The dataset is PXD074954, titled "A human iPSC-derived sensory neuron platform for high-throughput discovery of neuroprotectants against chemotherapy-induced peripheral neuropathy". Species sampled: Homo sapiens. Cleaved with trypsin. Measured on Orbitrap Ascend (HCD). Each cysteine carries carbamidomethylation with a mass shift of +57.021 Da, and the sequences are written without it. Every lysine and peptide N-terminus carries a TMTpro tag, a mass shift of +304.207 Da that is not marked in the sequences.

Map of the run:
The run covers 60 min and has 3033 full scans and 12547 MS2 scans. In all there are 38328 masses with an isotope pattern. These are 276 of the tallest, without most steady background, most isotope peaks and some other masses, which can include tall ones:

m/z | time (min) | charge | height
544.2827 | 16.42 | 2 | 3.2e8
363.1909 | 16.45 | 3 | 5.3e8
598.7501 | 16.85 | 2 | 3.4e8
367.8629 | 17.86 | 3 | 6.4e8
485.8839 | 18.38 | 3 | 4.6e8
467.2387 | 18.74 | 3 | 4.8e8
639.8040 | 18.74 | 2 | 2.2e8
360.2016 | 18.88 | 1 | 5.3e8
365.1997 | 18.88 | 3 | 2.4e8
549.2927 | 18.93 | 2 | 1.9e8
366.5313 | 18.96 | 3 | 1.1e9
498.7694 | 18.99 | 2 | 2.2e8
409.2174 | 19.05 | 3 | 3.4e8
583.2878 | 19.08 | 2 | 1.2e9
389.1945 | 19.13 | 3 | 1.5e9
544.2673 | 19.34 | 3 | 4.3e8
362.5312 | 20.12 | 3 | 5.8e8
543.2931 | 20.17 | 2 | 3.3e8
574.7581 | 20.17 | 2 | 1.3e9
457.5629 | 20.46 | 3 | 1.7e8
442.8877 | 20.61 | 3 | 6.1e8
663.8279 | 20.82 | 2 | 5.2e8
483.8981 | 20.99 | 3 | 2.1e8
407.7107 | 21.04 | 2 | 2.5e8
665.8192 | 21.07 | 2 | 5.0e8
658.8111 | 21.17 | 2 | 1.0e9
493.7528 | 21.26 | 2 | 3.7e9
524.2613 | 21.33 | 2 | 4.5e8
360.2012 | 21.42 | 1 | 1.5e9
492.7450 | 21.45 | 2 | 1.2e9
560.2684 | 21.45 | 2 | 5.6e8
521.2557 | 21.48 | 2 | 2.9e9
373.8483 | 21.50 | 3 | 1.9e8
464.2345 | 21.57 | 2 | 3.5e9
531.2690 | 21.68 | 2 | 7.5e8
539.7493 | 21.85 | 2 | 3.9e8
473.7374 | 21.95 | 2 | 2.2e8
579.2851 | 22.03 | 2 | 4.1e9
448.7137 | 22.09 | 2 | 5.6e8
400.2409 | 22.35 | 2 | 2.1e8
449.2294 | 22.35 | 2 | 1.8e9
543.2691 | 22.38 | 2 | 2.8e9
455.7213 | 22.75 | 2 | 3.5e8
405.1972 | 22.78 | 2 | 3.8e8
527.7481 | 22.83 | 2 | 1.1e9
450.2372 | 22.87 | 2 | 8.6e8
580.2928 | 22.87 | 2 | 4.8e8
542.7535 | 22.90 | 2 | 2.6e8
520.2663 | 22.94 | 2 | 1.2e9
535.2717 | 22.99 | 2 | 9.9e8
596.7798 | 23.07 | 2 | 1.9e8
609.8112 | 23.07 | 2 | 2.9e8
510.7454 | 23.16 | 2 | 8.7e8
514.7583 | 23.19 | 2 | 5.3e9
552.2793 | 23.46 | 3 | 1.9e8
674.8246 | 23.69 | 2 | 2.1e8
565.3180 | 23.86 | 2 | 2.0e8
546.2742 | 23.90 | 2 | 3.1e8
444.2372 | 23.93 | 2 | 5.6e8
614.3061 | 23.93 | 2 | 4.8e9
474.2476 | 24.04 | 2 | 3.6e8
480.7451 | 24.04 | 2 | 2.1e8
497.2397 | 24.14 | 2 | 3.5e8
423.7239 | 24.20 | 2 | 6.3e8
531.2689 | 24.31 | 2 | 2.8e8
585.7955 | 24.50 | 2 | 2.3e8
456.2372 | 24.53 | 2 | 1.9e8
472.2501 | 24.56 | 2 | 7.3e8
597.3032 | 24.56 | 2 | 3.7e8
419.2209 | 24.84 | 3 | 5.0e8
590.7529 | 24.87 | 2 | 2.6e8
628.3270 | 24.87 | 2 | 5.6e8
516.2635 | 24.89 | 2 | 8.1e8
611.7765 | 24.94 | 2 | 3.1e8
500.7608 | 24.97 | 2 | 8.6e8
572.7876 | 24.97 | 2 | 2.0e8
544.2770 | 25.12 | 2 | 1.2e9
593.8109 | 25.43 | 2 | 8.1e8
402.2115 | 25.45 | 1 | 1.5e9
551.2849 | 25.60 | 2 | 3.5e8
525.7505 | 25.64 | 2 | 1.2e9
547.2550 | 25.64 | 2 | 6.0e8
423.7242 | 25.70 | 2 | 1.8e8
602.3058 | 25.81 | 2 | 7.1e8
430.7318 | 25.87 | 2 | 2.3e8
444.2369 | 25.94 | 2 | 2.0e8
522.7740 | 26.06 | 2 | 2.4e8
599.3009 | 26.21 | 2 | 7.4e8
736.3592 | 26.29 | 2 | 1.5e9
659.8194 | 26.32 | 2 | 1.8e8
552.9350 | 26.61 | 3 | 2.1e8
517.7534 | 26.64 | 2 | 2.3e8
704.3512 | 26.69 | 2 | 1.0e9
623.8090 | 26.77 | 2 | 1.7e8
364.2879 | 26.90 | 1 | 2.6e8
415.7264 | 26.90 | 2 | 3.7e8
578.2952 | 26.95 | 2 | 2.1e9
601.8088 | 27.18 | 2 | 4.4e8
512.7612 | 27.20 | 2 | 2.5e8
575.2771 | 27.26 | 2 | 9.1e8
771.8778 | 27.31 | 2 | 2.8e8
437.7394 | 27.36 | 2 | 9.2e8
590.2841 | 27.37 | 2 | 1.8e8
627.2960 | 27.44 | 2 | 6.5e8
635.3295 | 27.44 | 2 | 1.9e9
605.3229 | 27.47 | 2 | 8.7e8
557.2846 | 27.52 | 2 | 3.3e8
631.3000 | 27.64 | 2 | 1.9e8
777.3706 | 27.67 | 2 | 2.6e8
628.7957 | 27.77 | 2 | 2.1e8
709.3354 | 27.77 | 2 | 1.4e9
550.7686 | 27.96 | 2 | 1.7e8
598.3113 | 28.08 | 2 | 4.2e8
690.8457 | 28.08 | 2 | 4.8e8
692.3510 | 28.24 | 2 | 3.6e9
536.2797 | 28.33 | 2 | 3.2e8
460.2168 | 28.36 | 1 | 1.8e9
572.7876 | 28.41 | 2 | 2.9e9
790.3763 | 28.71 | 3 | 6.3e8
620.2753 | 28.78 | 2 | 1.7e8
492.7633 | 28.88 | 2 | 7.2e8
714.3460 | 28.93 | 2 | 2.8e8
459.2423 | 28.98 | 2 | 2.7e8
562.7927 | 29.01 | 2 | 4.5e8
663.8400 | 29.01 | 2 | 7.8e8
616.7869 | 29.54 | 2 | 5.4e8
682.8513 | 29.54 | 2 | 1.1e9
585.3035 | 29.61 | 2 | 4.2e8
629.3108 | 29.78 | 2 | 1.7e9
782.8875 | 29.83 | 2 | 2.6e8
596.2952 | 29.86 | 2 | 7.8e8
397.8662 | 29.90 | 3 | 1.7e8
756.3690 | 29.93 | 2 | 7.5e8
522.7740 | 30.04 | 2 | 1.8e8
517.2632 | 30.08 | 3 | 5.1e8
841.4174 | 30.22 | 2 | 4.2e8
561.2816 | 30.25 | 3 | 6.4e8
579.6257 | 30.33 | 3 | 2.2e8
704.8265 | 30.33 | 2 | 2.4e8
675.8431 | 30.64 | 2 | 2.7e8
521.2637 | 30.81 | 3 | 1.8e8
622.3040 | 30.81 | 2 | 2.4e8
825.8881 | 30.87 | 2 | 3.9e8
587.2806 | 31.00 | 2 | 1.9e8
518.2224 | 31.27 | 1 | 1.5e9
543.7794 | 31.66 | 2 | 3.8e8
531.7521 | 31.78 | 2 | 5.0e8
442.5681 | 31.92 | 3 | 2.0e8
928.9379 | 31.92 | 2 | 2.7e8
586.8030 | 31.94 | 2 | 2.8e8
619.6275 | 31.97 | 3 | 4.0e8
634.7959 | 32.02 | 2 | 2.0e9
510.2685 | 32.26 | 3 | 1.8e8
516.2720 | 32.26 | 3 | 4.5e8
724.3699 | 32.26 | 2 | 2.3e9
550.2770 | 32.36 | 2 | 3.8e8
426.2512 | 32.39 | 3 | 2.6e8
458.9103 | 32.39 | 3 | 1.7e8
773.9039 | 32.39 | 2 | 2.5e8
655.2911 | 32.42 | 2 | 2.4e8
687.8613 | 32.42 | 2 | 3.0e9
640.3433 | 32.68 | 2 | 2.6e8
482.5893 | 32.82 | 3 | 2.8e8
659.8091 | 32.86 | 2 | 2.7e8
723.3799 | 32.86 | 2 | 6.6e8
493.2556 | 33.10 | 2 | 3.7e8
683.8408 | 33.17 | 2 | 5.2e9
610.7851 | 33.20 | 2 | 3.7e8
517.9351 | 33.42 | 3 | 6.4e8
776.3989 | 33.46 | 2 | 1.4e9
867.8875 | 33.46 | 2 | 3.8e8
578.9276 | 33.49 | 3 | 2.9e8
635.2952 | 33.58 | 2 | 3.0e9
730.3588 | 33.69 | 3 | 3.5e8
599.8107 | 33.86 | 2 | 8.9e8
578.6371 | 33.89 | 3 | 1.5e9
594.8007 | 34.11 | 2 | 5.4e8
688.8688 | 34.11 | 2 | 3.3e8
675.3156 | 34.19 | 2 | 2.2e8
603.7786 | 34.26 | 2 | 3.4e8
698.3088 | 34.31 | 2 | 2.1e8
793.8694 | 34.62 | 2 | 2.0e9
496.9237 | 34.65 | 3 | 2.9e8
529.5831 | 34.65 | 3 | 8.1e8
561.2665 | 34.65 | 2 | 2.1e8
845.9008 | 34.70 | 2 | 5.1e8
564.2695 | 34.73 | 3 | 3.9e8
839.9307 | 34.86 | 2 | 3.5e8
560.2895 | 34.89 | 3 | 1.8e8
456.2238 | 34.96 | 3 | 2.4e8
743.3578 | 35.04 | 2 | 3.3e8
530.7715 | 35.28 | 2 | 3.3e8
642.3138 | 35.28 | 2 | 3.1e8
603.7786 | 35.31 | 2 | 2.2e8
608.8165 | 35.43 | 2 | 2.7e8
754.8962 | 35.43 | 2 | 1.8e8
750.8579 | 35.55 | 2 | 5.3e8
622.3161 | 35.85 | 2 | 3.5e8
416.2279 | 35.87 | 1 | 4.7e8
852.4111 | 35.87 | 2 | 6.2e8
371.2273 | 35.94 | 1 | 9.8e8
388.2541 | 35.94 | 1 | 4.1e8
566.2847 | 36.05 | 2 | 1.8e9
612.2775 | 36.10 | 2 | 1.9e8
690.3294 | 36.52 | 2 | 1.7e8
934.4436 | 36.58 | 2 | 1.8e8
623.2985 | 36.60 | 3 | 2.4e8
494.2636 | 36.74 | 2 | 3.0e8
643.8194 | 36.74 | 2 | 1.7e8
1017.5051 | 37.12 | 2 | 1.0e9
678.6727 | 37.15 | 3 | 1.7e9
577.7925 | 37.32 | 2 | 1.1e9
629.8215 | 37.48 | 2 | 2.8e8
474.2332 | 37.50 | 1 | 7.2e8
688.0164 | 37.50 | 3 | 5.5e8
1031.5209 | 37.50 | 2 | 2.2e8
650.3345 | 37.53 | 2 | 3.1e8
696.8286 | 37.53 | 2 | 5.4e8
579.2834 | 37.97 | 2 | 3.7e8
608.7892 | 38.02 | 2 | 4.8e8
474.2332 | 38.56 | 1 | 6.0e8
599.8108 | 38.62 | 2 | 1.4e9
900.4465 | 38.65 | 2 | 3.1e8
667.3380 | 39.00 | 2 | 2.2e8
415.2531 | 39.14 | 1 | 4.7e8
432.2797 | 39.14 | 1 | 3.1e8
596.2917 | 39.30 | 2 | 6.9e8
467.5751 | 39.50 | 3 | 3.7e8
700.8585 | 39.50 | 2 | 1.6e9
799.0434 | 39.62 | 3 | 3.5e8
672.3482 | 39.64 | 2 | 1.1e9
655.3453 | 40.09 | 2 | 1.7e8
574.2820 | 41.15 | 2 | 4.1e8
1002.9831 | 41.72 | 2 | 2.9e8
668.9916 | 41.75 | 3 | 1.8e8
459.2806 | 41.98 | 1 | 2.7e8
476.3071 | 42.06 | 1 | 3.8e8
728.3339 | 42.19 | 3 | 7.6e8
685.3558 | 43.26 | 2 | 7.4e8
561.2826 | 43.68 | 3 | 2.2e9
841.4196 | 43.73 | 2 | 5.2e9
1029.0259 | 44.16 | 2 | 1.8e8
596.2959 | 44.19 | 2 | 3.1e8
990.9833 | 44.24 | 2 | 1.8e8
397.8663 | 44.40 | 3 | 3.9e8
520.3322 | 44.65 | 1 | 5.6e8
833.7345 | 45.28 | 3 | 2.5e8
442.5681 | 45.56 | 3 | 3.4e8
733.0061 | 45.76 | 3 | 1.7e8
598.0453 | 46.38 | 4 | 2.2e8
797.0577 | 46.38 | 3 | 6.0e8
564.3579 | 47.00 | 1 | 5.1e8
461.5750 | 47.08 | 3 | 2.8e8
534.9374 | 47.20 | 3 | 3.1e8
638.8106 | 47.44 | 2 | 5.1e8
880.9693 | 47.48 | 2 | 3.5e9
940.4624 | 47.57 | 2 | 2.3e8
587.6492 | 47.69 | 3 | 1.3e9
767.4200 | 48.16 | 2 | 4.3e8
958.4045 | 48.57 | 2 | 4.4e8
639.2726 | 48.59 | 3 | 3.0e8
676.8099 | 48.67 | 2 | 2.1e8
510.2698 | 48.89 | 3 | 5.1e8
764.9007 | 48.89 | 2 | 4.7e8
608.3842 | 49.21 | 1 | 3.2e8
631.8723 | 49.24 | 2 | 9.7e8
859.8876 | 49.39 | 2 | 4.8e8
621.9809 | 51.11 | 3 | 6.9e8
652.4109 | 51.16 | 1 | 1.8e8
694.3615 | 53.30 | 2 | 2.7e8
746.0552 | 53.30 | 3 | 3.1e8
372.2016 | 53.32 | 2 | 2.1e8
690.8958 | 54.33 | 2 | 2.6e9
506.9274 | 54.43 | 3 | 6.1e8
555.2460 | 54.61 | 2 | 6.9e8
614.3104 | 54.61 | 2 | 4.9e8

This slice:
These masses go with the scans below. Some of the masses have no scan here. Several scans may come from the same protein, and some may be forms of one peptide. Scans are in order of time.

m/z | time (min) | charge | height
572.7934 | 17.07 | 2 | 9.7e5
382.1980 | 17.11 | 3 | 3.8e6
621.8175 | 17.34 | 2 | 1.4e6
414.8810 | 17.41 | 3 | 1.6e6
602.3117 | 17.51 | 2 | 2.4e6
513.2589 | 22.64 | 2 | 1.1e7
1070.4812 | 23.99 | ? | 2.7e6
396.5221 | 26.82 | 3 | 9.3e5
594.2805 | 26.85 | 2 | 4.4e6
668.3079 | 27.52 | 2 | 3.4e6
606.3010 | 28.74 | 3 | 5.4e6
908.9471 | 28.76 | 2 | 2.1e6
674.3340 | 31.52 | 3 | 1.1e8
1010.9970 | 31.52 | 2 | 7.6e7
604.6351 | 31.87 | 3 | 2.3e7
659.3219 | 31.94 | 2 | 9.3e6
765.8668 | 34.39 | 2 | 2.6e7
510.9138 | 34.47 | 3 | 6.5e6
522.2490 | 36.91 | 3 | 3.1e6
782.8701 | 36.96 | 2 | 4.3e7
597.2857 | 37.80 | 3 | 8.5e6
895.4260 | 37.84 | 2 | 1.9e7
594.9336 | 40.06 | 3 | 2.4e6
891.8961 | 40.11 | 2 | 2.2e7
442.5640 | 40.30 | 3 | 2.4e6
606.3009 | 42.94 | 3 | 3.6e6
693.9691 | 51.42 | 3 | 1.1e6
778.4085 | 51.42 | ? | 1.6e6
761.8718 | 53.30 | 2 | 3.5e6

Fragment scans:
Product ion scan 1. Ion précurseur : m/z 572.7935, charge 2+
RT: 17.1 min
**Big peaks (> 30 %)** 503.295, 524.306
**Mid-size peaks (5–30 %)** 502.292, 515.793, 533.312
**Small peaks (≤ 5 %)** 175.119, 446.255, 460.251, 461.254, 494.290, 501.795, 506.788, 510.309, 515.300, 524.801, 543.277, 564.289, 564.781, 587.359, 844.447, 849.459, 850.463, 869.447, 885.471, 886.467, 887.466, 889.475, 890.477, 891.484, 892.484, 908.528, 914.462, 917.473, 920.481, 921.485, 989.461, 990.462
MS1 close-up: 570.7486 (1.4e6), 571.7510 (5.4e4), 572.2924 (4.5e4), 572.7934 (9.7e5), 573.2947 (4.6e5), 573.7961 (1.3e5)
Peak assignments: 175.119 [y1 +R] | 460.251 [y4 +PTS] | 587.359 [b3-H3PO4] | 564.289 [parent-NH3^2]
Peptide matches:
- GRS(ph)PTSR | 0.90
Protein: Serine/threonine-protein kinase PAK 6 (PAK6, Q9NQU5)

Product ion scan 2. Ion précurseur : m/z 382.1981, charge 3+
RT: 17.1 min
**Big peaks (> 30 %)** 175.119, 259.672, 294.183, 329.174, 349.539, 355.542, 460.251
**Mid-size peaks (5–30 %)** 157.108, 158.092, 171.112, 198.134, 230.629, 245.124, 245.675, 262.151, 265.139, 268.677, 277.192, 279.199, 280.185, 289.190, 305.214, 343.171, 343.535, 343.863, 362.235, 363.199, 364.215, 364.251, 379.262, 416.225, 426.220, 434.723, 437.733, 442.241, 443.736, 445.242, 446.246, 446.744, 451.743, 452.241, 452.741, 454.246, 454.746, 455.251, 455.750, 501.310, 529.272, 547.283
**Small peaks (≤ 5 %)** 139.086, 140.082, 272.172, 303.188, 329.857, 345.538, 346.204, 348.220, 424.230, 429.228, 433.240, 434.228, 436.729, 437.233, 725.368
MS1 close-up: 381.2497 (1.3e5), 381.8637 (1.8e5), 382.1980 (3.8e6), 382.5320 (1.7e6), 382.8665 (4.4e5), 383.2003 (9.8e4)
Peak assignments: 175.119 [y1 +R] | 262.151 [y2 +S] | 363.199 [y3 +T] | 460.251 [y4 +P] | 230.629 [y4^2] | 362.235 [b1 +G] | 259.672 [b2^2 +R] | 343.171 [b3^2 +S(ph)] | 157.108 [y1-H2O] | 158.092 [y1-NH3] | 245.124 [y2-NH3] | 442.241 [y4-H2O] | 529.272 [y5-H3PO4] | 265.139 [y5-H3PO4^2] | 501.310 [b2-NH3] | 294.183 [b3-H3PO4^2] | 349.539 [parent-H3PO4^3] | 305.214 [intact tag]
Peptide matches:
- GRS(ph)PTSR | 0.99
Protein: Serine/threonine-protein kinase PAK 6 (PAK6, Q9NQU5)

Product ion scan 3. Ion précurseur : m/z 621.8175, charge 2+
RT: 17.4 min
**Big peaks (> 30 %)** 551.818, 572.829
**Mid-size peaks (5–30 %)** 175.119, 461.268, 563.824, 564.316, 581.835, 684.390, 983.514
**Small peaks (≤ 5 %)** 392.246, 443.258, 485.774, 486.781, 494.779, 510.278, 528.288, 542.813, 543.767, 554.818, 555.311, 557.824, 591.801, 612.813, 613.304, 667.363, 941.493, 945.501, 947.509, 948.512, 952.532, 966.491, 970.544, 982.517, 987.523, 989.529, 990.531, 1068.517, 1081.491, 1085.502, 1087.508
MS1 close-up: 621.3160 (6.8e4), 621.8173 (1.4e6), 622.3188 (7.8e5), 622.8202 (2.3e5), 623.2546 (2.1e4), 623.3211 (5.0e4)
Peak assignments: 175.119 [y1 +R] | 684.390 [y6] | 392.246 [b1 +S] | 1068.517 [b7] | 667.363 [y6-NH3] | 461.268 [b2-H3PO4] | 970.544 [b7-H3PO4] | 485.774 [b7-H3PO4^2] | 572.829 [parent-H3PO4^2] | 612.813 [parent-H2O^2] | 613.304 [parent-NH3^2] | 510.278 [int. PQAGR]
Peptide matches:
- SS(ph)PQAGRR | 0.90
Protein: F-actin-uncapping protein LRRC16A (CARMIL1, Q5VZK9)

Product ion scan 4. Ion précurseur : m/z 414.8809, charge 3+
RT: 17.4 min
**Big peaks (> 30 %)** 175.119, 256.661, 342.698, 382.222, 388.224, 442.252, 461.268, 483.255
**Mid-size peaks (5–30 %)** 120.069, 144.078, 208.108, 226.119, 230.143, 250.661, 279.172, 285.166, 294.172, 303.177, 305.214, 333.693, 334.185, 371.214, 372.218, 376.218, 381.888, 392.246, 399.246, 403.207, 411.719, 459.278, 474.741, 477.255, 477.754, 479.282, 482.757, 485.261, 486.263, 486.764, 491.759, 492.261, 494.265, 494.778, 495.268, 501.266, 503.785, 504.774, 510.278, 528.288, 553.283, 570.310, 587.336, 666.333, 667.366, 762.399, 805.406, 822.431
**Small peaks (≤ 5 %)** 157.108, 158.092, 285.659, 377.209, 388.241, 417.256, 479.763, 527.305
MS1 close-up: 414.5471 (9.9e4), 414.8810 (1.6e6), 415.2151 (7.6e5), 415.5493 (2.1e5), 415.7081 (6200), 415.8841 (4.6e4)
Peak assignments: 175.119 [y1 +R] | 388.241 [y3 +GR] | 459.278 [y4 +A] | 230.143 [y4^2] | 587.336 [y5 +Q] | 294.172 [y5^2] | 342.698 [y6^2 +P] | 392.246 [b1 +S] | 157.108 [y1-H2O] | 158.092 [y1-NH3] | 371.214 [y3-NH3] | 442.252 [y4-NH3] | 570.310 [y5-NH3] | 285.659 [y5-NH3^2] | 667.366 [y6-NH3] | 334.185 [y6-NH3^2] | 377.209 [y7-H3PO4^2] | 461.268 [b2-H3PO4] | 382.222 [parent-H3PO4^3] | 226.119 [int. PQ] | 285.166 [int. AGR] | 510.278 [int. PQAGR] | 305.214 [intact tag]
Peptide matches:
- SS(ph)PQAGRR | 0.99
Protein: F-actin-uncapping protein LRRC16A (CARMIL1, Q5VZK9)

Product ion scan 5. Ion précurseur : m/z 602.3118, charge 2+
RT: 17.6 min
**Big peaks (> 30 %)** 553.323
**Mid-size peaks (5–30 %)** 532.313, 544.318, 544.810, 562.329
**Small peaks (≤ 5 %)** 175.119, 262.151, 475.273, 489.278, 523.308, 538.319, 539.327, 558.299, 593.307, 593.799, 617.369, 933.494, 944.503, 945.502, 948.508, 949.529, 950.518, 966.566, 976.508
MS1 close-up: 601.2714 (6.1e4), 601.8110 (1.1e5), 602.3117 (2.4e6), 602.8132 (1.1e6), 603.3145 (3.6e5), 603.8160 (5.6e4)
Peak assignments: 175.119 [y1 +R] | 262.151 [y2 +S] | 489.278 [y4 +VQ] | 558.299 [y5-H3PO4] | 617.369 [b3-H3PO4] | 553.323 [parent-H3PO4^2] | 593.307 [parent-H2O^2] | 593.799 [parent-NH3^2]
Peptide matches:
- SRS(ph)VQSR | 0.70
- S(ph)RSVQSR | 0.25
Too few site-determining ions to place the modification firmly.
Protein: Probable E3 ubiquitin-protein ligase HERC1 (HERC1, Q15751)

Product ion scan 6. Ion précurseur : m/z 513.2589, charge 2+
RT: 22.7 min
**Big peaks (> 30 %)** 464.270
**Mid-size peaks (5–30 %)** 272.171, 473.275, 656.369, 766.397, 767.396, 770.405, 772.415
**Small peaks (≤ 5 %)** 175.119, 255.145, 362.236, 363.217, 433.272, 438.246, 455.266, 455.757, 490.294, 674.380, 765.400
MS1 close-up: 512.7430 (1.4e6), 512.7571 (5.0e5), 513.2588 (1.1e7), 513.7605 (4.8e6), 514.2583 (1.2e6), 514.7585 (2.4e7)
Peak assignments: 175.119 [y1 +R] | 272.171 [y2 +P] | 362.236 [b1 +G] | 433.272 [b2 +A] | 490.294 [b3 +G] | 255.145 [y2-NH3] | 438.246 [y4-H3PO4] | 656.369 [b5-H3PO4] | 464.270 [parent-H3PO4^2]
Peptide matches:
- GAGPS(ph)PR | 0.99
Protein: A-kinase anchor protein 10, mitochondrial (AKAP10, O43572)

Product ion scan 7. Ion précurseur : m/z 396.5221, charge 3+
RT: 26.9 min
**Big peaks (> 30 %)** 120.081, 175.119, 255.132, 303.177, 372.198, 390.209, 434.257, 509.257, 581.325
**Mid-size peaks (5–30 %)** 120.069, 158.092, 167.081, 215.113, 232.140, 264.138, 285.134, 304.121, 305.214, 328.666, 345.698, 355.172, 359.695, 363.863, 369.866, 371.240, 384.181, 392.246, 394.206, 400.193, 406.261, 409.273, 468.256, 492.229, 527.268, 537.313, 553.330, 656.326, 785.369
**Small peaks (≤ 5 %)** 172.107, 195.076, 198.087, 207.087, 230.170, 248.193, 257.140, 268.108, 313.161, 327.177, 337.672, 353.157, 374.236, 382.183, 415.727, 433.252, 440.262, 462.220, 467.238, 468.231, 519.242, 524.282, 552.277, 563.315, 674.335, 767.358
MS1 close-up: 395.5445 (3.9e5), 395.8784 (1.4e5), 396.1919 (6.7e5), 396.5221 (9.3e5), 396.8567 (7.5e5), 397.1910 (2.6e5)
Peak assignments: 175.119 [y1 +R] | 232.140 [y2 +G] | 303.177 [y3 +A] | 304.121 [y5^2 +HS(ph)] | 434.257 [b1 +E] | 581.325 [b2 +F] | 359.695 [b3^2 +H] | 158.092 [y1-NH3] | 215.113 [y2-NH3] | 372.198 [y4-H3PO4] | 509.257 [y5-H3PO4] | 255.132 [y5-H3PO4^2] | 656.326 [y6-H3PO4] | 328.666 [y6-H3PO4^2] | 563.315 [b2-H2O] | 394.206 [b4-H3PO4^2] | 406.261 [a1] | 553.330 [a2] | 363.863 [parent-H3PO4^3] | 257.140 [int. FH-CO] | 285.134 [int. FH] | 120.081 [imm. F] | 305.214 [intact tag]
Peptide matches:
- EFHS(ph)AGR | 0.99
Protein: Erbin (ERBIN, Q96RT1)

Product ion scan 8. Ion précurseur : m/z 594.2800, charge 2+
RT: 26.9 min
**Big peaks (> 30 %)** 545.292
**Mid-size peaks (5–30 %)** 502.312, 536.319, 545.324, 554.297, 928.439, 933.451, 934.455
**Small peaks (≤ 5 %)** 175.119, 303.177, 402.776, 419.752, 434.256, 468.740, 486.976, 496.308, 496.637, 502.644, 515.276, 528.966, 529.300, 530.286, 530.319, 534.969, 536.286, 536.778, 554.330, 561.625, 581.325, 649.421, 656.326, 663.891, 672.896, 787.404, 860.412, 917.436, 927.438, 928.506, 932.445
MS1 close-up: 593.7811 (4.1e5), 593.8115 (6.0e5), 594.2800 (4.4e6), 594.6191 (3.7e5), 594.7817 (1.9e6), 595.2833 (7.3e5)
The same neutral mass as scan 7, in a different charge state and at about the same time. Recurring here: that scan's b1, b2, y1 and y3.
Peak assignments: 175.119 [y1 +R] | 303.177 [y3 +AG] | 434.256 [b1 +E] | 581.325 [b2 +F] | 656.326 [y6-H3PO4] | 787.404 [b4-H3PO4] | 545.292 [parent-H3PO4^2]
Peptide matches:
- EFHS(ph)AGR | 0.95
Protein: Erbin (ERBIN, Q96RT1)

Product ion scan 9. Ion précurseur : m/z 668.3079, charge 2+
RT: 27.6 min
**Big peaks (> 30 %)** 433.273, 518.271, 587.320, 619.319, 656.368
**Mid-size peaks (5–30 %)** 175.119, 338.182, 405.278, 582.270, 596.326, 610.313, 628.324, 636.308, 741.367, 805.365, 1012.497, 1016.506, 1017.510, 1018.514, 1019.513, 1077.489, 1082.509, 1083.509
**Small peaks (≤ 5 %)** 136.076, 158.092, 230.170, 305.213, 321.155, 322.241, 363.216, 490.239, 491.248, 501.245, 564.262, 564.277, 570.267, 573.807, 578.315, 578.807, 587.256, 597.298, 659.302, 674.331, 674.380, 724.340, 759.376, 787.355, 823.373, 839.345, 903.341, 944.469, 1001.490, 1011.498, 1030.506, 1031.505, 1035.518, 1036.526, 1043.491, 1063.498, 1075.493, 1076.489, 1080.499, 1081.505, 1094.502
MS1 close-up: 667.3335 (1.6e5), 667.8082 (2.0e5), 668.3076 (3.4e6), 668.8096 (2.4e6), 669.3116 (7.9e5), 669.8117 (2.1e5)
Peak assignments: 175.119 [y1 +R] | 338.182 [y2 +Y] | 582.270 [y4 +PM(ox)] | 903.341 [y7 +PGS(ph)] | 433.273 [b1 +Q] | 158.092 [y1-NH3] | 321.155 [y2-NH3] | 518.271 [y4-CH4SO] | 564.262 [y4-H2O] | 805.365 [y7-H3PO4] | 839.345 [y7-CH4SO] | 656.368 [b4-H3PO4] | 405.278 [a1] | 619.319 [parent-H3PO4^2] | 636.308 [parent-CH4SO^2] | 659.302 [parent-H2O^2] | 136.076 [imm. Y] | 305.213 [intact tag]
Peptide matches:
- QPGS(ph)PM(ox)YR | 0.99
Protein: Ubiquitin carboxyl-terminal hydrolase 36 (USP36, Q9P275)

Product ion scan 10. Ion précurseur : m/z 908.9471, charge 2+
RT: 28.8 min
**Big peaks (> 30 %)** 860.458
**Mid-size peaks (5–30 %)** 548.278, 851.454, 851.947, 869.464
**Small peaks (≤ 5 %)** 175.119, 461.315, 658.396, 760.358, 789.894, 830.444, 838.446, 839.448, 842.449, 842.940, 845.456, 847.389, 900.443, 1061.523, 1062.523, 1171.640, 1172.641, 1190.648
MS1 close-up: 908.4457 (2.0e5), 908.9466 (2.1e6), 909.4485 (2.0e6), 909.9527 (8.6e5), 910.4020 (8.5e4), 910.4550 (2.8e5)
Peak assignments: 175.119 [y1 +R] | 548.278 [y5] | 760.358 [y7 +PD] | 847.389 [y8 +S] | 1061.523 [y10 +LT] | 461.315 [b1 +R] | 869.464 [b4 +QS(ph)L] | 658.396 [b3-H3PO4] | 1171.640 [b8-H3PO4]
Peptide matches:
- RQS(ph)LTSPDSQSAR | 0.98
Protein: Probable E3 ubiquitin-protein ligase HERC1 (HERC1, Q15751)

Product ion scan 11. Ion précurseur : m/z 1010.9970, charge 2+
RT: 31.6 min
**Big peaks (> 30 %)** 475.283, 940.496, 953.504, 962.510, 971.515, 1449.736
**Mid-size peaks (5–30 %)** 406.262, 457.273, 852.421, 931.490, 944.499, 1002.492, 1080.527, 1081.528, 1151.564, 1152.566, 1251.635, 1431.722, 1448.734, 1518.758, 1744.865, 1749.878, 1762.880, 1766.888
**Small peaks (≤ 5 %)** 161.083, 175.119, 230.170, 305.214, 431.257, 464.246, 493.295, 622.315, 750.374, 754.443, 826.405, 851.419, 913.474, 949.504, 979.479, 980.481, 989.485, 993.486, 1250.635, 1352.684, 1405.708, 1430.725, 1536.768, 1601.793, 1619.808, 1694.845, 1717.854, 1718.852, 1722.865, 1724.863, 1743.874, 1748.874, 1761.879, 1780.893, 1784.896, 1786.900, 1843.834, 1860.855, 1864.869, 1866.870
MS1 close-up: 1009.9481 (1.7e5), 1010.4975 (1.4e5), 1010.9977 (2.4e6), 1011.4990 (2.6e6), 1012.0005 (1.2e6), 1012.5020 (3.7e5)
Peak assignments: 175.119 [y1 +R] | 464.246 [y4 +TST] | 622.315 [y6 +SA] | 750.374 [y8 +GA] | 851.419 [y9 +T] | 979.479 [y10 +Q] | 1080.527 [y11 +T] | 1151.564 [y12 +A] | 1250.635 [y13 +V] | 1448.734 [y15 +PT] | 406.262 [b1 +T] | 1430.725 [y15-H2O] | 475.283 [b2-H3PO4] | 852.421 [b5-H2O] | 1152.566 [b8-H2O] | 1002.492 [parent-NH3^2] | 305.214 [intact tag] | 980.481 [y10 13C] | 1081.528 [y11 13C]
Peptide matches:
- TS(ph)PTVATQTGASATSTR | 0.98
Protein: Protein FAM117B (FAM117B, Q6P1L5)

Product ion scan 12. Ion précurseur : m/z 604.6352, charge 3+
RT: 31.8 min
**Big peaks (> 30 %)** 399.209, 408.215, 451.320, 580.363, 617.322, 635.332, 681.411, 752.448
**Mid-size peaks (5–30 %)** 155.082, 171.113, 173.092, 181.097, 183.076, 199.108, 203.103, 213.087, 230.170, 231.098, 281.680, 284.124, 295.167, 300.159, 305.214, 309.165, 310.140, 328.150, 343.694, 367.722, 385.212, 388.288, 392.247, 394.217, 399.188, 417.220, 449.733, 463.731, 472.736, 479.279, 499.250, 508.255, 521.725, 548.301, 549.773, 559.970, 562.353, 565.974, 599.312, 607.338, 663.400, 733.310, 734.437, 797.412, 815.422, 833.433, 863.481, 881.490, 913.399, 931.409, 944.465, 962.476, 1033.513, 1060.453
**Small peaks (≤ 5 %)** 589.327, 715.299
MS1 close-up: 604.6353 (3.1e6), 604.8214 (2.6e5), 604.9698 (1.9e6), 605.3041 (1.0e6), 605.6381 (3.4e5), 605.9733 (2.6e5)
Peak assignments: 451.320 [y1 +K] | 580.363 [y2 +E] | 681.411 [y3 +T] | 752.448 [y4 +A] | 881.490 [y5 +E] | 392.247 [b1 +S] | 479.279 [b2 +S] | 733.310 [b4 +S(ph)S] | 931.409 [b6 +PT] | 1060.453 [b7 +E] | 562.353 [y2-H2O] | 281.680 [y2-H2O^2] | 663.400 [y3-H2O] | 734.437 [y4-H2O] | 367.722 [y4-H2O^2] | 863.481 [y5-H2O] | 548.301 [b3-H3PO4] | 635.332 [b4-H3PO4] | 715.299 [b4-H2O] | 833.433 [b6-H3PO4] | 913.399 [b6-H2O] | 962.476 [b7-H3PO4] | 1033.513 [b8-H3PO4] | 155.082 [int. AT-H2O] | 171.113 [int. PT-CO] | 173.092 [int. AT] | 181.097 [int. PT-H2O] | 199.108 [int. PT] | 203.103 [int. TE-CO] | 213.087 [int. TE-H2O] | 231.098 [int. TE] | 310.140 [int. PTE-H2O] | 328.150 [int. PTE] | 399.188 [int. PTEA] | 305.214 [intact tag]
Peptide matches:
- SSS(ph)SPTEATEK | 0.55
- SSSS(ph)PTEATEK | 0.40
Too few site-determining ions to place the modification firmly.
Protein: C-type mannose receptor 2 (MRC2, Q9UBG0)

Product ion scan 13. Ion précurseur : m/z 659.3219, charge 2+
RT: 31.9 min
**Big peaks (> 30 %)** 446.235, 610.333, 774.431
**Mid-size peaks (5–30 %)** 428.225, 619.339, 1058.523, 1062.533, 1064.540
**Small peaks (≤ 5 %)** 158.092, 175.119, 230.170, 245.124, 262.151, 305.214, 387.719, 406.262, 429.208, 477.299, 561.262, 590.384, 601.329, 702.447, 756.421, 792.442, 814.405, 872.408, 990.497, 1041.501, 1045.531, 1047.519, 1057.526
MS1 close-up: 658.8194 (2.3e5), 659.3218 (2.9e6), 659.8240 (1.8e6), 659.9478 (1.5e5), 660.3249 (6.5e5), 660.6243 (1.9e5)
Peak assignments: 175.119 [y1 +R] | 262.151 [y2 +S] | 446.235 [y4 +PS] | 561.262 [y5 +D] | 406.262 [b1 +T] | 477.299 [b2 +A] | 590.384 [b3 +L] | 872.408 [b5 +S(ph)D] | 158.092 [y1-NH3] | 245.124 [y2-NH3] | 428.225 [y4-H2O] | 429.208 [y4-NH3] | 814.405 [y8-H3PO4] | 774.431 [b5-H3PO4] | 610.333 [parent-H3PO4^2] | 305.214 [intact tag]
Peptide matches:
- TALS(ph)DPSSR | 0.99
Protein: Probable E3 ubiquitin-protein ligase HERC1 (HERC1, Q15751)

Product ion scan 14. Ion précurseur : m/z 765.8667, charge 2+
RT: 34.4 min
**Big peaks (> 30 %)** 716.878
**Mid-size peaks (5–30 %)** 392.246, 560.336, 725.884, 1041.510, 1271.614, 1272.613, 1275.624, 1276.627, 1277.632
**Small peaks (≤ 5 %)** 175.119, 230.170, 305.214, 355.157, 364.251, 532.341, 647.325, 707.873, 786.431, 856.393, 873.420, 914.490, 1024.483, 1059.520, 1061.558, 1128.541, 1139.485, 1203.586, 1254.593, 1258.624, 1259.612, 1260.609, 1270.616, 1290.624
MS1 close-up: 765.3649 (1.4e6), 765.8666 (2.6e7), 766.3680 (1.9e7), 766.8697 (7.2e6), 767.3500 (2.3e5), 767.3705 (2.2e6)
Peak assignments: 175.119 [y1 +R] | 1139.485 [y9] | 392.246 [b1 +S] | 560.336 [b3 +PA] | 786.431 [b5 +PE] | 914.490 [b6 +Q] | 1061.558 [b7 +F] | 647.325 [y5-H3PO4] | 873.420 [y7-H3PO4] | 1041.510 [y9-H3PO4] | 364.251 [a1] | 532.341 [a3] | 716.878 [parent-H3PO4^2] | 305.214 [intact tag]
Peptide matches:
- SPAPEQFQS(ph)R | 0.99
Protein: SH3 domain-binding protein 4 (SH3BP4, Q9P0V3)

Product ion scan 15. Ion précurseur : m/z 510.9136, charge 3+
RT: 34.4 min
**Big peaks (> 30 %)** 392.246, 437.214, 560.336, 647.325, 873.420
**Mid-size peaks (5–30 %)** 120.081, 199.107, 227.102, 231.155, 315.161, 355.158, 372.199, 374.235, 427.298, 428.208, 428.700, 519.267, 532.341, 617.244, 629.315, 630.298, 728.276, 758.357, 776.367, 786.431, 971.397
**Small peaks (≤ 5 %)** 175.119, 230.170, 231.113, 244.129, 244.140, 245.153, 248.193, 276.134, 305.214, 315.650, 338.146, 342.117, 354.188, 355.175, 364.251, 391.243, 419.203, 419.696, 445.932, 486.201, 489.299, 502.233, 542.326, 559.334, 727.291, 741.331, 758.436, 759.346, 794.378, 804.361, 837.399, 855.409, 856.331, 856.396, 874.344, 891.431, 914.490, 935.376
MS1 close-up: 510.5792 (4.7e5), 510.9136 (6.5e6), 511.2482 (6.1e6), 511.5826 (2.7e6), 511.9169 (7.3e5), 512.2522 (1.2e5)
Same neutral mass as scan 14, at another charge and at about the same time. Shared peaks include scan 14's b1, b3, b5, b6 and y1.
Peak assignments: 175.119 [y1 +R] | 342.117 [y2 +S(ph)] | 617.244 [y4 +FQ] | 874.344 [y6 +EQ] | 971.397 [y7 +P] | 486.201 [y7^2] | 392.246 [b1 +S] | 489.299 [b2 +P] | 560.336 [b3 +A] | 786.431 [b5 +PE] | 914.490 [b6 +Q] | 244.140 [y2-H3PO4] | 372.199 [y3-H3PO4] | 519.267 [y4-H3PO4] | 647.325 [y5-H3PO4] | 727.291 [y5-H2O] | 728.276 [y5-NH3] | 776.367 [y6-H3PO4] | 856.331 [y6-H2O] | 873.420 [y7-H3PO4] | 437.214 [y7-H3PO4^2] | 542.326 [b3-H2O] | 364.251 [a1] | 532.341 [a3] | 758.436 [a5] | 199.107 [int. PE-CO] | 227.102 [int. PE] | 276.134 [int. QF] | 355.158 [int. PEQ] | 120.081 [imm. F] | 305.214 [intact tag]
Peptide matches:
- SPAPEQFQS(ph)R | 0.99
Protein: SH3 domain-binding protein 4 (SH3BP4, Q9P0V3)

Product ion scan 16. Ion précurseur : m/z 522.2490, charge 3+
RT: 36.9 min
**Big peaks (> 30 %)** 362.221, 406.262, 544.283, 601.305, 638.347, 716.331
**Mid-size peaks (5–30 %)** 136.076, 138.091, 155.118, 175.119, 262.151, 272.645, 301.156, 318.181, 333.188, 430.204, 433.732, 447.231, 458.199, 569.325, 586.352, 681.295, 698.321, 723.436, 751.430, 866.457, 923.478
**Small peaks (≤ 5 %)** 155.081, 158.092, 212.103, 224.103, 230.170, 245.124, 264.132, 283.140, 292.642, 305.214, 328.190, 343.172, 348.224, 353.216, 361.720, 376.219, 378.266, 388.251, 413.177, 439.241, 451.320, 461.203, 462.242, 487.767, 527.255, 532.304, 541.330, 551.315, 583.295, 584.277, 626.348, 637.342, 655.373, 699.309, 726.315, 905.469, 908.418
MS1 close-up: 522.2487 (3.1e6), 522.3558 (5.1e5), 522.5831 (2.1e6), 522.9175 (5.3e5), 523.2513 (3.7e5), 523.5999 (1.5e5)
Peak assignments: 175.119 [y1 +R] | 262.151 [y2 +S] | 333.188 [y3 +A] | 447.231 [y4 +N] | 544.283 [y5 +P] | 272.645 [y5^2] | 601.305 [y6 +G] | 301.156 [y6^2] | 716.331 [y7 +D] | 406.262 [b1 +T] | 569.325 [b2 +Y] | 158.092 [y1-NH3] | 245.124 [y2-NH3] | 430.204 [y4-NH3] | 527.255 [y5-NH3] | 264.132 [y5-NH3^2] | 583.295 [y6-H2O] | 584.277 [y6-NH3] | 292.642 [y6-NH3^2] | 698.321 [y7-H2O] | 699.309 [y7-NH3] | 551.315 [b2-H2O] | 638.347 [b3-H3PO4] | 751.430 [b4-H3PO4] | 866.457 [b5-H3PO4] | 923.478 [b6-H3PO4] | 378.266 [a1] | 541.330 [a2] | 155.081 [int. GP] | 212.103 [int. PN] | 283.140 [int. PNA] | 136.076 [imm. Y] | 305.214 [intact tag]
Peptide matches:
- TYS(ph)IDGPNASR | 0.99
Protein: Erbin (ERBIN, Q96RT1)

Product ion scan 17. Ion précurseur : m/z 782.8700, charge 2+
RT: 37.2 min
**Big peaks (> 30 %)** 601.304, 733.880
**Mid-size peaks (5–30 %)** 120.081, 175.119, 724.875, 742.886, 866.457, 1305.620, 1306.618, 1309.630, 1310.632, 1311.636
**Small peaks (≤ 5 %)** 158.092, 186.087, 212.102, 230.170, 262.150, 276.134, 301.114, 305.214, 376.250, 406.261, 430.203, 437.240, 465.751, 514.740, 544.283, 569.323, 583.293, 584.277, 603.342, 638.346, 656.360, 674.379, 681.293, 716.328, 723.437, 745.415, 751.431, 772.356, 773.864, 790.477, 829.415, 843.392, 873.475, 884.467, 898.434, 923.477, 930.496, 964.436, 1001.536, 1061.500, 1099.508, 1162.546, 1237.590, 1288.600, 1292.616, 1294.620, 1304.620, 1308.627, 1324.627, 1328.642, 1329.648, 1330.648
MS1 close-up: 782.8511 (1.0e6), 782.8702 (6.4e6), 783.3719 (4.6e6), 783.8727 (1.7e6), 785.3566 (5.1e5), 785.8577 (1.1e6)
Same neutral mass as scan 16, at another charge and at about the same time. The peaks in common include scan 16's b1, b2, y1, y2, y5, y6 and y7.
Peak assignments: 175.119 [y1 +R] | 262.150 [y2 +S] | 544.283 [y5 +PNA] | 601.304 [y6 +G] | 716.328 [y7 +D] | 829.415 [y8 +I] | 406.261 [b1 +T] | 569.323 [b2 +Y] | 964.436 [b5 +S(ph)ID] | 158.092 [y1-NH3] | 430.203 [y4-NH3] | 583.293 [y6-H2O] | 584.277 [y6-NH3] | 898.434 [y9-H3PO4] | 1061.500 [y10-H3PO4] | 638.346 [b3-H3PO4] | 751.431 [b4-H3PO4] | 866.457 [b5-H3PO4] | 923.477 [b6-H3PO4] | 733.880 [parent-H3PO4^2] | 773.864 [parent-H2O^2] | 186.087 [int. NA] | 212.102 [int. PN] | 305.214 [intact tag]
Peptide matches:
- TYS(ph)IDGPNASR | 0.99
Protein: Erbin (ERBIN, Q96RT1)

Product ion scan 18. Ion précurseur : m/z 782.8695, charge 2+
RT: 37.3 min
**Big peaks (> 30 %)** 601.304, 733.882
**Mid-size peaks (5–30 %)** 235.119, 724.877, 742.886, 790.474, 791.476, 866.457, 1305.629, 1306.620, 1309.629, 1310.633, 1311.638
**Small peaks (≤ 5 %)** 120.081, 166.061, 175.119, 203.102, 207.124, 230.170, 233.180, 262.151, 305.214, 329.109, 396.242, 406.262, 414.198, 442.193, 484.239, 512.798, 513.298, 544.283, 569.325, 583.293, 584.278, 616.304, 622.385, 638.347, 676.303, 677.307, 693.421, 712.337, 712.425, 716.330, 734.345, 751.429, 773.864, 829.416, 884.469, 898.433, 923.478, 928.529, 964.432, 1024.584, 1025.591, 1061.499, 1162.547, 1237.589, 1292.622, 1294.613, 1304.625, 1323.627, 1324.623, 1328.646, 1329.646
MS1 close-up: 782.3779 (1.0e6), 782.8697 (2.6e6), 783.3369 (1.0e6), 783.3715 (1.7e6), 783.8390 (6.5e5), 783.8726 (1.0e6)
The same neutral mass as scan 16, at another charge and at about the same time. The peaks in common include that scan's b1, b2, y1, y2, y5, y6 and y7.
Peak assignments: 175.119 [y1 +R] | 262.151 [y2 +S] | 544.283 [y5 +PNA] | 601.304 [y6 +G] | 716.330 [y7 +D] | 829.416 [y8 +I] | 406.262 [b1 +T] | 569.325 [b2 +Y] | 964.432 [b5 +S(ph)ID] | 583.293 [y6-H2O] | 584.278 [y6-NH3] | 898.433 [y9-H3PO4] | 1061.499 [y10-H3PO4] | 638.347 [b3-H3PO4] | 751.429 [b4-H3PO4] | 866.457 [b5-H3PO4] | 923.478 [b6-H3PO4] | 733.882 [parent-H3PO4^2] | 773.864 [parent-H2O^2] | 305.214 [intact tag]
Peptide matches:
- TYS(ph)IDGPNASR | 0.99
Protein: Erbin (ERBIN, Q96RT1)

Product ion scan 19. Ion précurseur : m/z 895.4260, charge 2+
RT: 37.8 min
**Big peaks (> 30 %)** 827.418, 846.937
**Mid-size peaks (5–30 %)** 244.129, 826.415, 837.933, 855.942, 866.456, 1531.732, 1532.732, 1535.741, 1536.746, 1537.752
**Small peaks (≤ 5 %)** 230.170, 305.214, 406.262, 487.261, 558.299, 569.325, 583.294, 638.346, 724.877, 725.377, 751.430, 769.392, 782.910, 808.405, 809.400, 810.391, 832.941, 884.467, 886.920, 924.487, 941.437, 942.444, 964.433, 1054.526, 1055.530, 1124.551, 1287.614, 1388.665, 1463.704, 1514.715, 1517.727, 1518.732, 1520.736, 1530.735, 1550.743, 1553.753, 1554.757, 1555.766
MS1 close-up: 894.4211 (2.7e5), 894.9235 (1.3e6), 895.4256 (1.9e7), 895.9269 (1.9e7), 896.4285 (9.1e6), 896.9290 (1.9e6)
Against scan 17, this peptide measures about 225.11 Da heavier. Shared peaks include that scan's b1, b2 and b5. Shifted by that mass: scan 17's y2 to 487.261 (y4 here), y5 to 769.392 (y7 here), y6 to 826.415 (y8 here), y7 to 941.437 (y9 here), y8 to 1054.526 (y10 here).
Peak assignments: 244.129 [y2 +PQ] | 487.261 [y4 +SR] | 558.299 [y5 +A] | 769.392 [y7 +PN] | 826.415 [y8 +G] | 941.437 [y9 +D] | 1054.526 [y10 +I] | 406.262 [b1 +T] | 569.325 [b2 +Y] | 964.433 [b5 +S(ph)ID] | 808.405 [y8-H2O] | 638.346 [b3-H3PO4] | 751.430 [b4-H3PO4] | 866.456 [b5-H3PO4] | 724.877 [b11-H3PO4^2] | 305.214 [intact tag]
Peptide matches:
- TYS(ph)IDGPNASRPQ | 0.99
Protein: Erbin (ERBIN, Q96RT1)

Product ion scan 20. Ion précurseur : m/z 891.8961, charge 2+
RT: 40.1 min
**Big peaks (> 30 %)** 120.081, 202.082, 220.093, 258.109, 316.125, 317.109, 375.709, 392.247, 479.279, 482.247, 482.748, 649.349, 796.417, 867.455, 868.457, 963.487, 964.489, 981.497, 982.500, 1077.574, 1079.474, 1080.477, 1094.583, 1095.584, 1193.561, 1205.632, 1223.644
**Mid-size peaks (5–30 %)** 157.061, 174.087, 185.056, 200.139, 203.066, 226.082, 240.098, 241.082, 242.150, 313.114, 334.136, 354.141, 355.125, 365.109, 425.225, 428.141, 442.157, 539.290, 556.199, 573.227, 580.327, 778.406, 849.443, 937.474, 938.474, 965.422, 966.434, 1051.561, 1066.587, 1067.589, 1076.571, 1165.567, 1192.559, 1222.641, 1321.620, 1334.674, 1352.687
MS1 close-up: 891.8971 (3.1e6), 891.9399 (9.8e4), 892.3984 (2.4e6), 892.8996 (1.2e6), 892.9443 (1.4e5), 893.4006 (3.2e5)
Peak assignments: 220.093 [y2 +SN] | 334.136 [y3 +N] | 392.247 [b1 +S] | 479.279 [b2 +S] | 580.327 [b3 +T] | 965.422 [b6 +S(ph)FA] | 1079.474 [b7 +N] | 1192.559 [b8 +I] | 202.082 [y2-H2O] | 203.066 [y2-NH3] | 316.125 [y3-H2O] | 317.109 [y3-NH3] | 573.227 [y5-H2O] | 649.349 [b4-H3PO4] | 796.417 [b5-H3PO4] | 867.455 [b6-H3PO4] | 981.497 [b7-H3PO4] | 1094.583 [b8-H3PO4] | 1222.641 [b9-H3PO4] | 120.081 [imm. F] | 868.457 [b6-H3PO4 13C] | 966.434 [b6 13C]
Peptide matches:
- SSTS(ph)FANIQENSN | 0.98
Protein: Osteopetrosis-associated transmembrane protein 1 (OSTM1, Q86WC4)

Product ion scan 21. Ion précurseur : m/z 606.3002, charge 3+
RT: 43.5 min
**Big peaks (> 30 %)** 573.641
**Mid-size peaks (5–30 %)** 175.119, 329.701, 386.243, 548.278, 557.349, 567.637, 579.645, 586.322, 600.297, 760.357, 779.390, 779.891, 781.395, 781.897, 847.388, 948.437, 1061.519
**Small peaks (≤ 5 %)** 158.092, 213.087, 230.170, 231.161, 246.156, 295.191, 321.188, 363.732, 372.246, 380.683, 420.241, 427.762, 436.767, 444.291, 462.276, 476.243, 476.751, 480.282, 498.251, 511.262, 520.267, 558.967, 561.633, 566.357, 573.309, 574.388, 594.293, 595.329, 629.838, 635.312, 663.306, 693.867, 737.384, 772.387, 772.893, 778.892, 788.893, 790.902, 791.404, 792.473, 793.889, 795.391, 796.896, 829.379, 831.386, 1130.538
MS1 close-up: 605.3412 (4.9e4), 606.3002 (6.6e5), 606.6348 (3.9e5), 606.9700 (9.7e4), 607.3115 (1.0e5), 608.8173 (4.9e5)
Same neutral mass as scan 10, in a different charge state, but 15 min later. Shared peaks include scan 10's y1, y5, y7, y8 and y10.
Peak assignments: 175.119 [y1 +R] | 246.156 [y2 +A] | 548.278 [y5 +SQS] | 663.306 [y6 +D] | 760.357 [y7 +P] | 380.683 [y7^2] | 847.388 [y8 +S] | 948.437 [y9 +T] | 1061.519 [y10 +L] | 231.161 [b1^2 +R] | 295.191 [b2^2 +Q] | 635.312 [b8^2] | 158.092 [y1-NH3] | 829.379 [y8-H2O] | 1130.538 [y11-H3PO4] | 329.701 [b3-H3PO4^2] | 386.243 [b4-H3PO4^2] | 436.767 [b5-H3PO4^2] | 476.751 [b5-H2O^2] | 480.282 [b6-H3PO4^2] | 520.267 [b6-H2O^2] | 586.322 [b8-H3PO4^2] | 629.838 [b9-H3PO4^2] | 693.867 [b10-H3PO4^2] | 737.384 [b11-H3PO4^2] | 573.641 [parent-H3PO4^3] | 600.297 [parent-H2O^3] | 213.087 [int. PD]
Peptide matches:
- RQS(ph)LTSPDSQSAR | 0.99
Protein: Probable E3 ubiquitin-protein ligase HERC1 (HERC1, Q15751)

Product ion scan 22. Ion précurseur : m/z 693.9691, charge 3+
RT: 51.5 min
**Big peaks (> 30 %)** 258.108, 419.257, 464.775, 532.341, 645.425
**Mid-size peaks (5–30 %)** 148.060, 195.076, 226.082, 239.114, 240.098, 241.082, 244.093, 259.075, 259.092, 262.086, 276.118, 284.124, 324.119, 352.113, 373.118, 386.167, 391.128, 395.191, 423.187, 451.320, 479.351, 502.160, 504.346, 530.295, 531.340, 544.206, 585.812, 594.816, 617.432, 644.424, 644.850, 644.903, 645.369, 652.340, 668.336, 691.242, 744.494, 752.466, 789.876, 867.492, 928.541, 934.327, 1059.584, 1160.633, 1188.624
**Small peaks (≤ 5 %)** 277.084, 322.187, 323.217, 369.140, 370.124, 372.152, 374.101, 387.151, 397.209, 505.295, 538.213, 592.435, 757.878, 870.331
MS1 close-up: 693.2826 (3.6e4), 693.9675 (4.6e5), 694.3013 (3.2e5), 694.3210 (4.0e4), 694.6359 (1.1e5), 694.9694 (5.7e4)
Peak assignments: 148.060 [y1 +E] | 276.118 [y2 +Q] | 419.257 [b1 +N] | 532.341 [b2 +I] | 645.425 [b3 +L] | 744.494 [b4 +V] | 258.108 [y2-H2O] | 259.092 [y2-NH3] | 386.167 [y3-H2O] | 387.151 [y3-NH3] | 928.541 [b6-H3PO4] | 1059.584 [b7-H3PO4] | 1188.624 [b8-H3PO4] | 504.346 [a2] | 617.432 [a3] | 226.082 [int. NE-H2O] | 244.093 [int. NE] | 259.075 [int. EM(ox)-H2O] | 262.086 [int. M(ox)N] | 277.084 [int. EM(ox)] | 372.152 [int. NEQ] | 373.118 [int. EM(ox)N-H2O] | 391.128 [int. EM(ox)N]
Peptide matches:
- NILVS(ph)DMEM(ox)NEQQE | 0.99
Protein: C-type mannose receptor 2 (MRC2, Q9UBG0)

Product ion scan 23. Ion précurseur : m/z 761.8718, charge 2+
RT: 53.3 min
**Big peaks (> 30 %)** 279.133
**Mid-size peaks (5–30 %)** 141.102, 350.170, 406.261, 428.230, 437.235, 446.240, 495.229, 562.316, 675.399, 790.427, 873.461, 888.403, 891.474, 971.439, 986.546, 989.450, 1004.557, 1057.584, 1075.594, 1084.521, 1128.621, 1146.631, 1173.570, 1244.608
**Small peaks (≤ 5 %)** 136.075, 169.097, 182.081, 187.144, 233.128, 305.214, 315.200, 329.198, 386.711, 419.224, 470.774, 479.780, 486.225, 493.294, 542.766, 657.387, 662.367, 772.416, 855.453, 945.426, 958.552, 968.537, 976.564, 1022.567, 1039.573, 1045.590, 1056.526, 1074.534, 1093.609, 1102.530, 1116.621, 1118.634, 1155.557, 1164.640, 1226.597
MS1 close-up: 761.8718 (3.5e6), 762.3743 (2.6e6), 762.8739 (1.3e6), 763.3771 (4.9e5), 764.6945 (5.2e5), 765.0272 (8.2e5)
Peak assignments: 182.081 [y1 +Y] | 279.133 [y2 +P] | 350.170 [y3 +A] | 406.261 [b1 +T] | 493.294 [b2 +S] | 888.403 [b5 +S(ph)LD] | 989.450 [b6 +T] | 1102.530 [b7 +L] | 1173.570 [b8 +A] | 1244.608 [b9 +A] | 562.316 [b3-H3PO4] | 675.399 [b4-H3PO4] | 790.427 [b5-H3PO4] | 891.474 [b6-H3PO4] | 971.439 [b6-H2O] | 1004.557 [b7-H3PO4] | 1084.521 [b7-H2O] | 1075.594 [b8-H3PO4] | 1155.557 [b8-H2O] | 1146.631 [b9-H3PO4] | 1226.597 [b9-H2O] | 1074.534 [a7] | 141.102 [int. AP-CO] | 169.097 [int. AP] | 136.075 [imm. Y] | 305.214 [intact tag]
Peptide matches:
- TSS(ph)LDTLAAPY | 0.95
Protein: Protein FAM117B (FAM117B, Q6P1L5)

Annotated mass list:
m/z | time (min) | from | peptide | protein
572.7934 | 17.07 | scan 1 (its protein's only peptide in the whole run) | GRS(ph)PTSR | PAK6 (rests on one peptide)
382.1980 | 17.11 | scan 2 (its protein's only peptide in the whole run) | GRS(ph)PTSR | PAK6 (rests on one peptide)
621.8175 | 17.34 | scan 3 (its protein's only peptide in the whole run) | SS(ph)PQAGRR | CARMIL1 (rests on one peptide)
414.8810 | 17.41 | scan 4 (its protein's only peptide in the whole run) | SS(ph)PQAGRR | CARMIL1 (rests on one peptide)
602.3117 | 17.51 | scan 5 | SRS(ph)VQSR (site uncertain) | HERC1
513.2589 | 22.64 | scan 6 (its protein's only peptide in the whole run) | GAGPS(ph)PR | AKAP10 (rests on one peptide)
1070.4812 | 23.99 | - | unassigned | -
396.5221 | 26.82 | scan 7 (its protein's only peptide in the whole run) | EFHS(ph)AGR | ERBIN (rests on one peptide)
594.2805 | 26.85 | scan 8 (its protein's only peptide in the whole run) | EFHS(ph)AGR | ERBIN (rests on one peptide)
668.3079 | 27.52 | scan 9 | QPGS(ph)PM(ox)YR | USP36
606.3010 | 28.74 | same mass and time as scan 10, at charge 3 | RQS(ph)LTSPDSQSAR | HERC1
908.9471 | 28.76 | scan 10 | RQS(ph)LTSPDSQSAR | HERC1
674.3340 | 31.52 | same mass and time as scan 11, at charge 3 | TS(ph)PTVATQTGASATSTR | FAM117B
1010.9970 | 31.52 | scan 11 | TS(ph)PTVATQTGASATSTR | FAM117B
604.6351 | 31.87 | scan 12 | SSS(ph)SPTEATEK (site uncertain) | MRC2
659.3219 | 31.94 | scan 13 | TALS(ph)DPSSR | HERC1
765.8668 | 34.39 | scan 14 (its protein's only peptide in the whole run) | SPAPEQFQS(ph)R | SH3BP4 (rests on one peptide)
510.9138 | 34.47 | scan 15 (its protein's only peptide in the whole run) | SPAPEQFQS(ph)R | SH3BP4 (rests on one peptide)
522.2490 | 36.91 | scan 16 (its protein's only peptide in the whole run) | TYS(ph)IDGPNASR | ERBIN (rests on one peptide)
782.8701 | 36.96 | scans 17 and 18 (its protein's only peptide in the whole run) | TYS(ph)IDGPNASR | ERBIN (rests on one peptide)
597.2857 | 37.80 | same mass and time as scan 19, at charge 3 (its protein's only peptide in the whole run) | TYS(ph)IDGPNASRPQ | ERBIN (rests on one peptide)
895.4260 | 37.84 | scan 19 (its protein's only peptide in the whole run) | TYS(ph)IDGPNASRPQ | ERBIN (rests on one peptide)
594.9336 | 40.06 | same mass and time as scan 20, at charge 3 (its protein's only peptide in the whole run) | SSTS(ph)FANIQENSN | OSTM1 (rests on one peptide)
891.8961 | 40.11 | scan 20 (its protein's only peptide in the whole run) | SSTS(ph)FANIQENSN | OSTM1 (rests on one peptide)
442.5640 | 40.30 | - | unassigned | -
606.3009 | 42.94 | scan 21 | RQS(ph)LTSPDSQSAR | HERC1
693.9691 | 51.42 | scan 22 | NILVS(ph)DMEM(ox)NEQQE | MRC2
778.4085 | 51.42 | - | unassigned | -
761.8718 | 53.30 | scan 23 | TSS(ph)LDTLAAPY | FAM117B

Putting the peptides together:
- Scans 5, 10, 13 and 21: 3 peptides of Probable E3 ubiquitin-protein ligase HERC1 (HERC1, Q15751). These scans cover residues 2258-2264, 2718-2730 and 2735-2743 of its 4861 residues.
- Scans 7, 8, 16, 17, 18 and 19: 3 peptides of Erbin (ERBIN, Q96RT1). These scans cover residues 1109-1115 and 1131-1143 of its 1412 residues.
- Scans 11 and 23: 2 peptides of Protein FAM117B (FAM117B, Q6P1L5). These scans cover residues 105-121 and 218-228 of its 589 residues.
- Scans 12 and 22: 2 peptides of C-type mannose receptor 2 (MRC2, Q9UBG0). These scans cover residues 1455-1479 of its 1479 residues.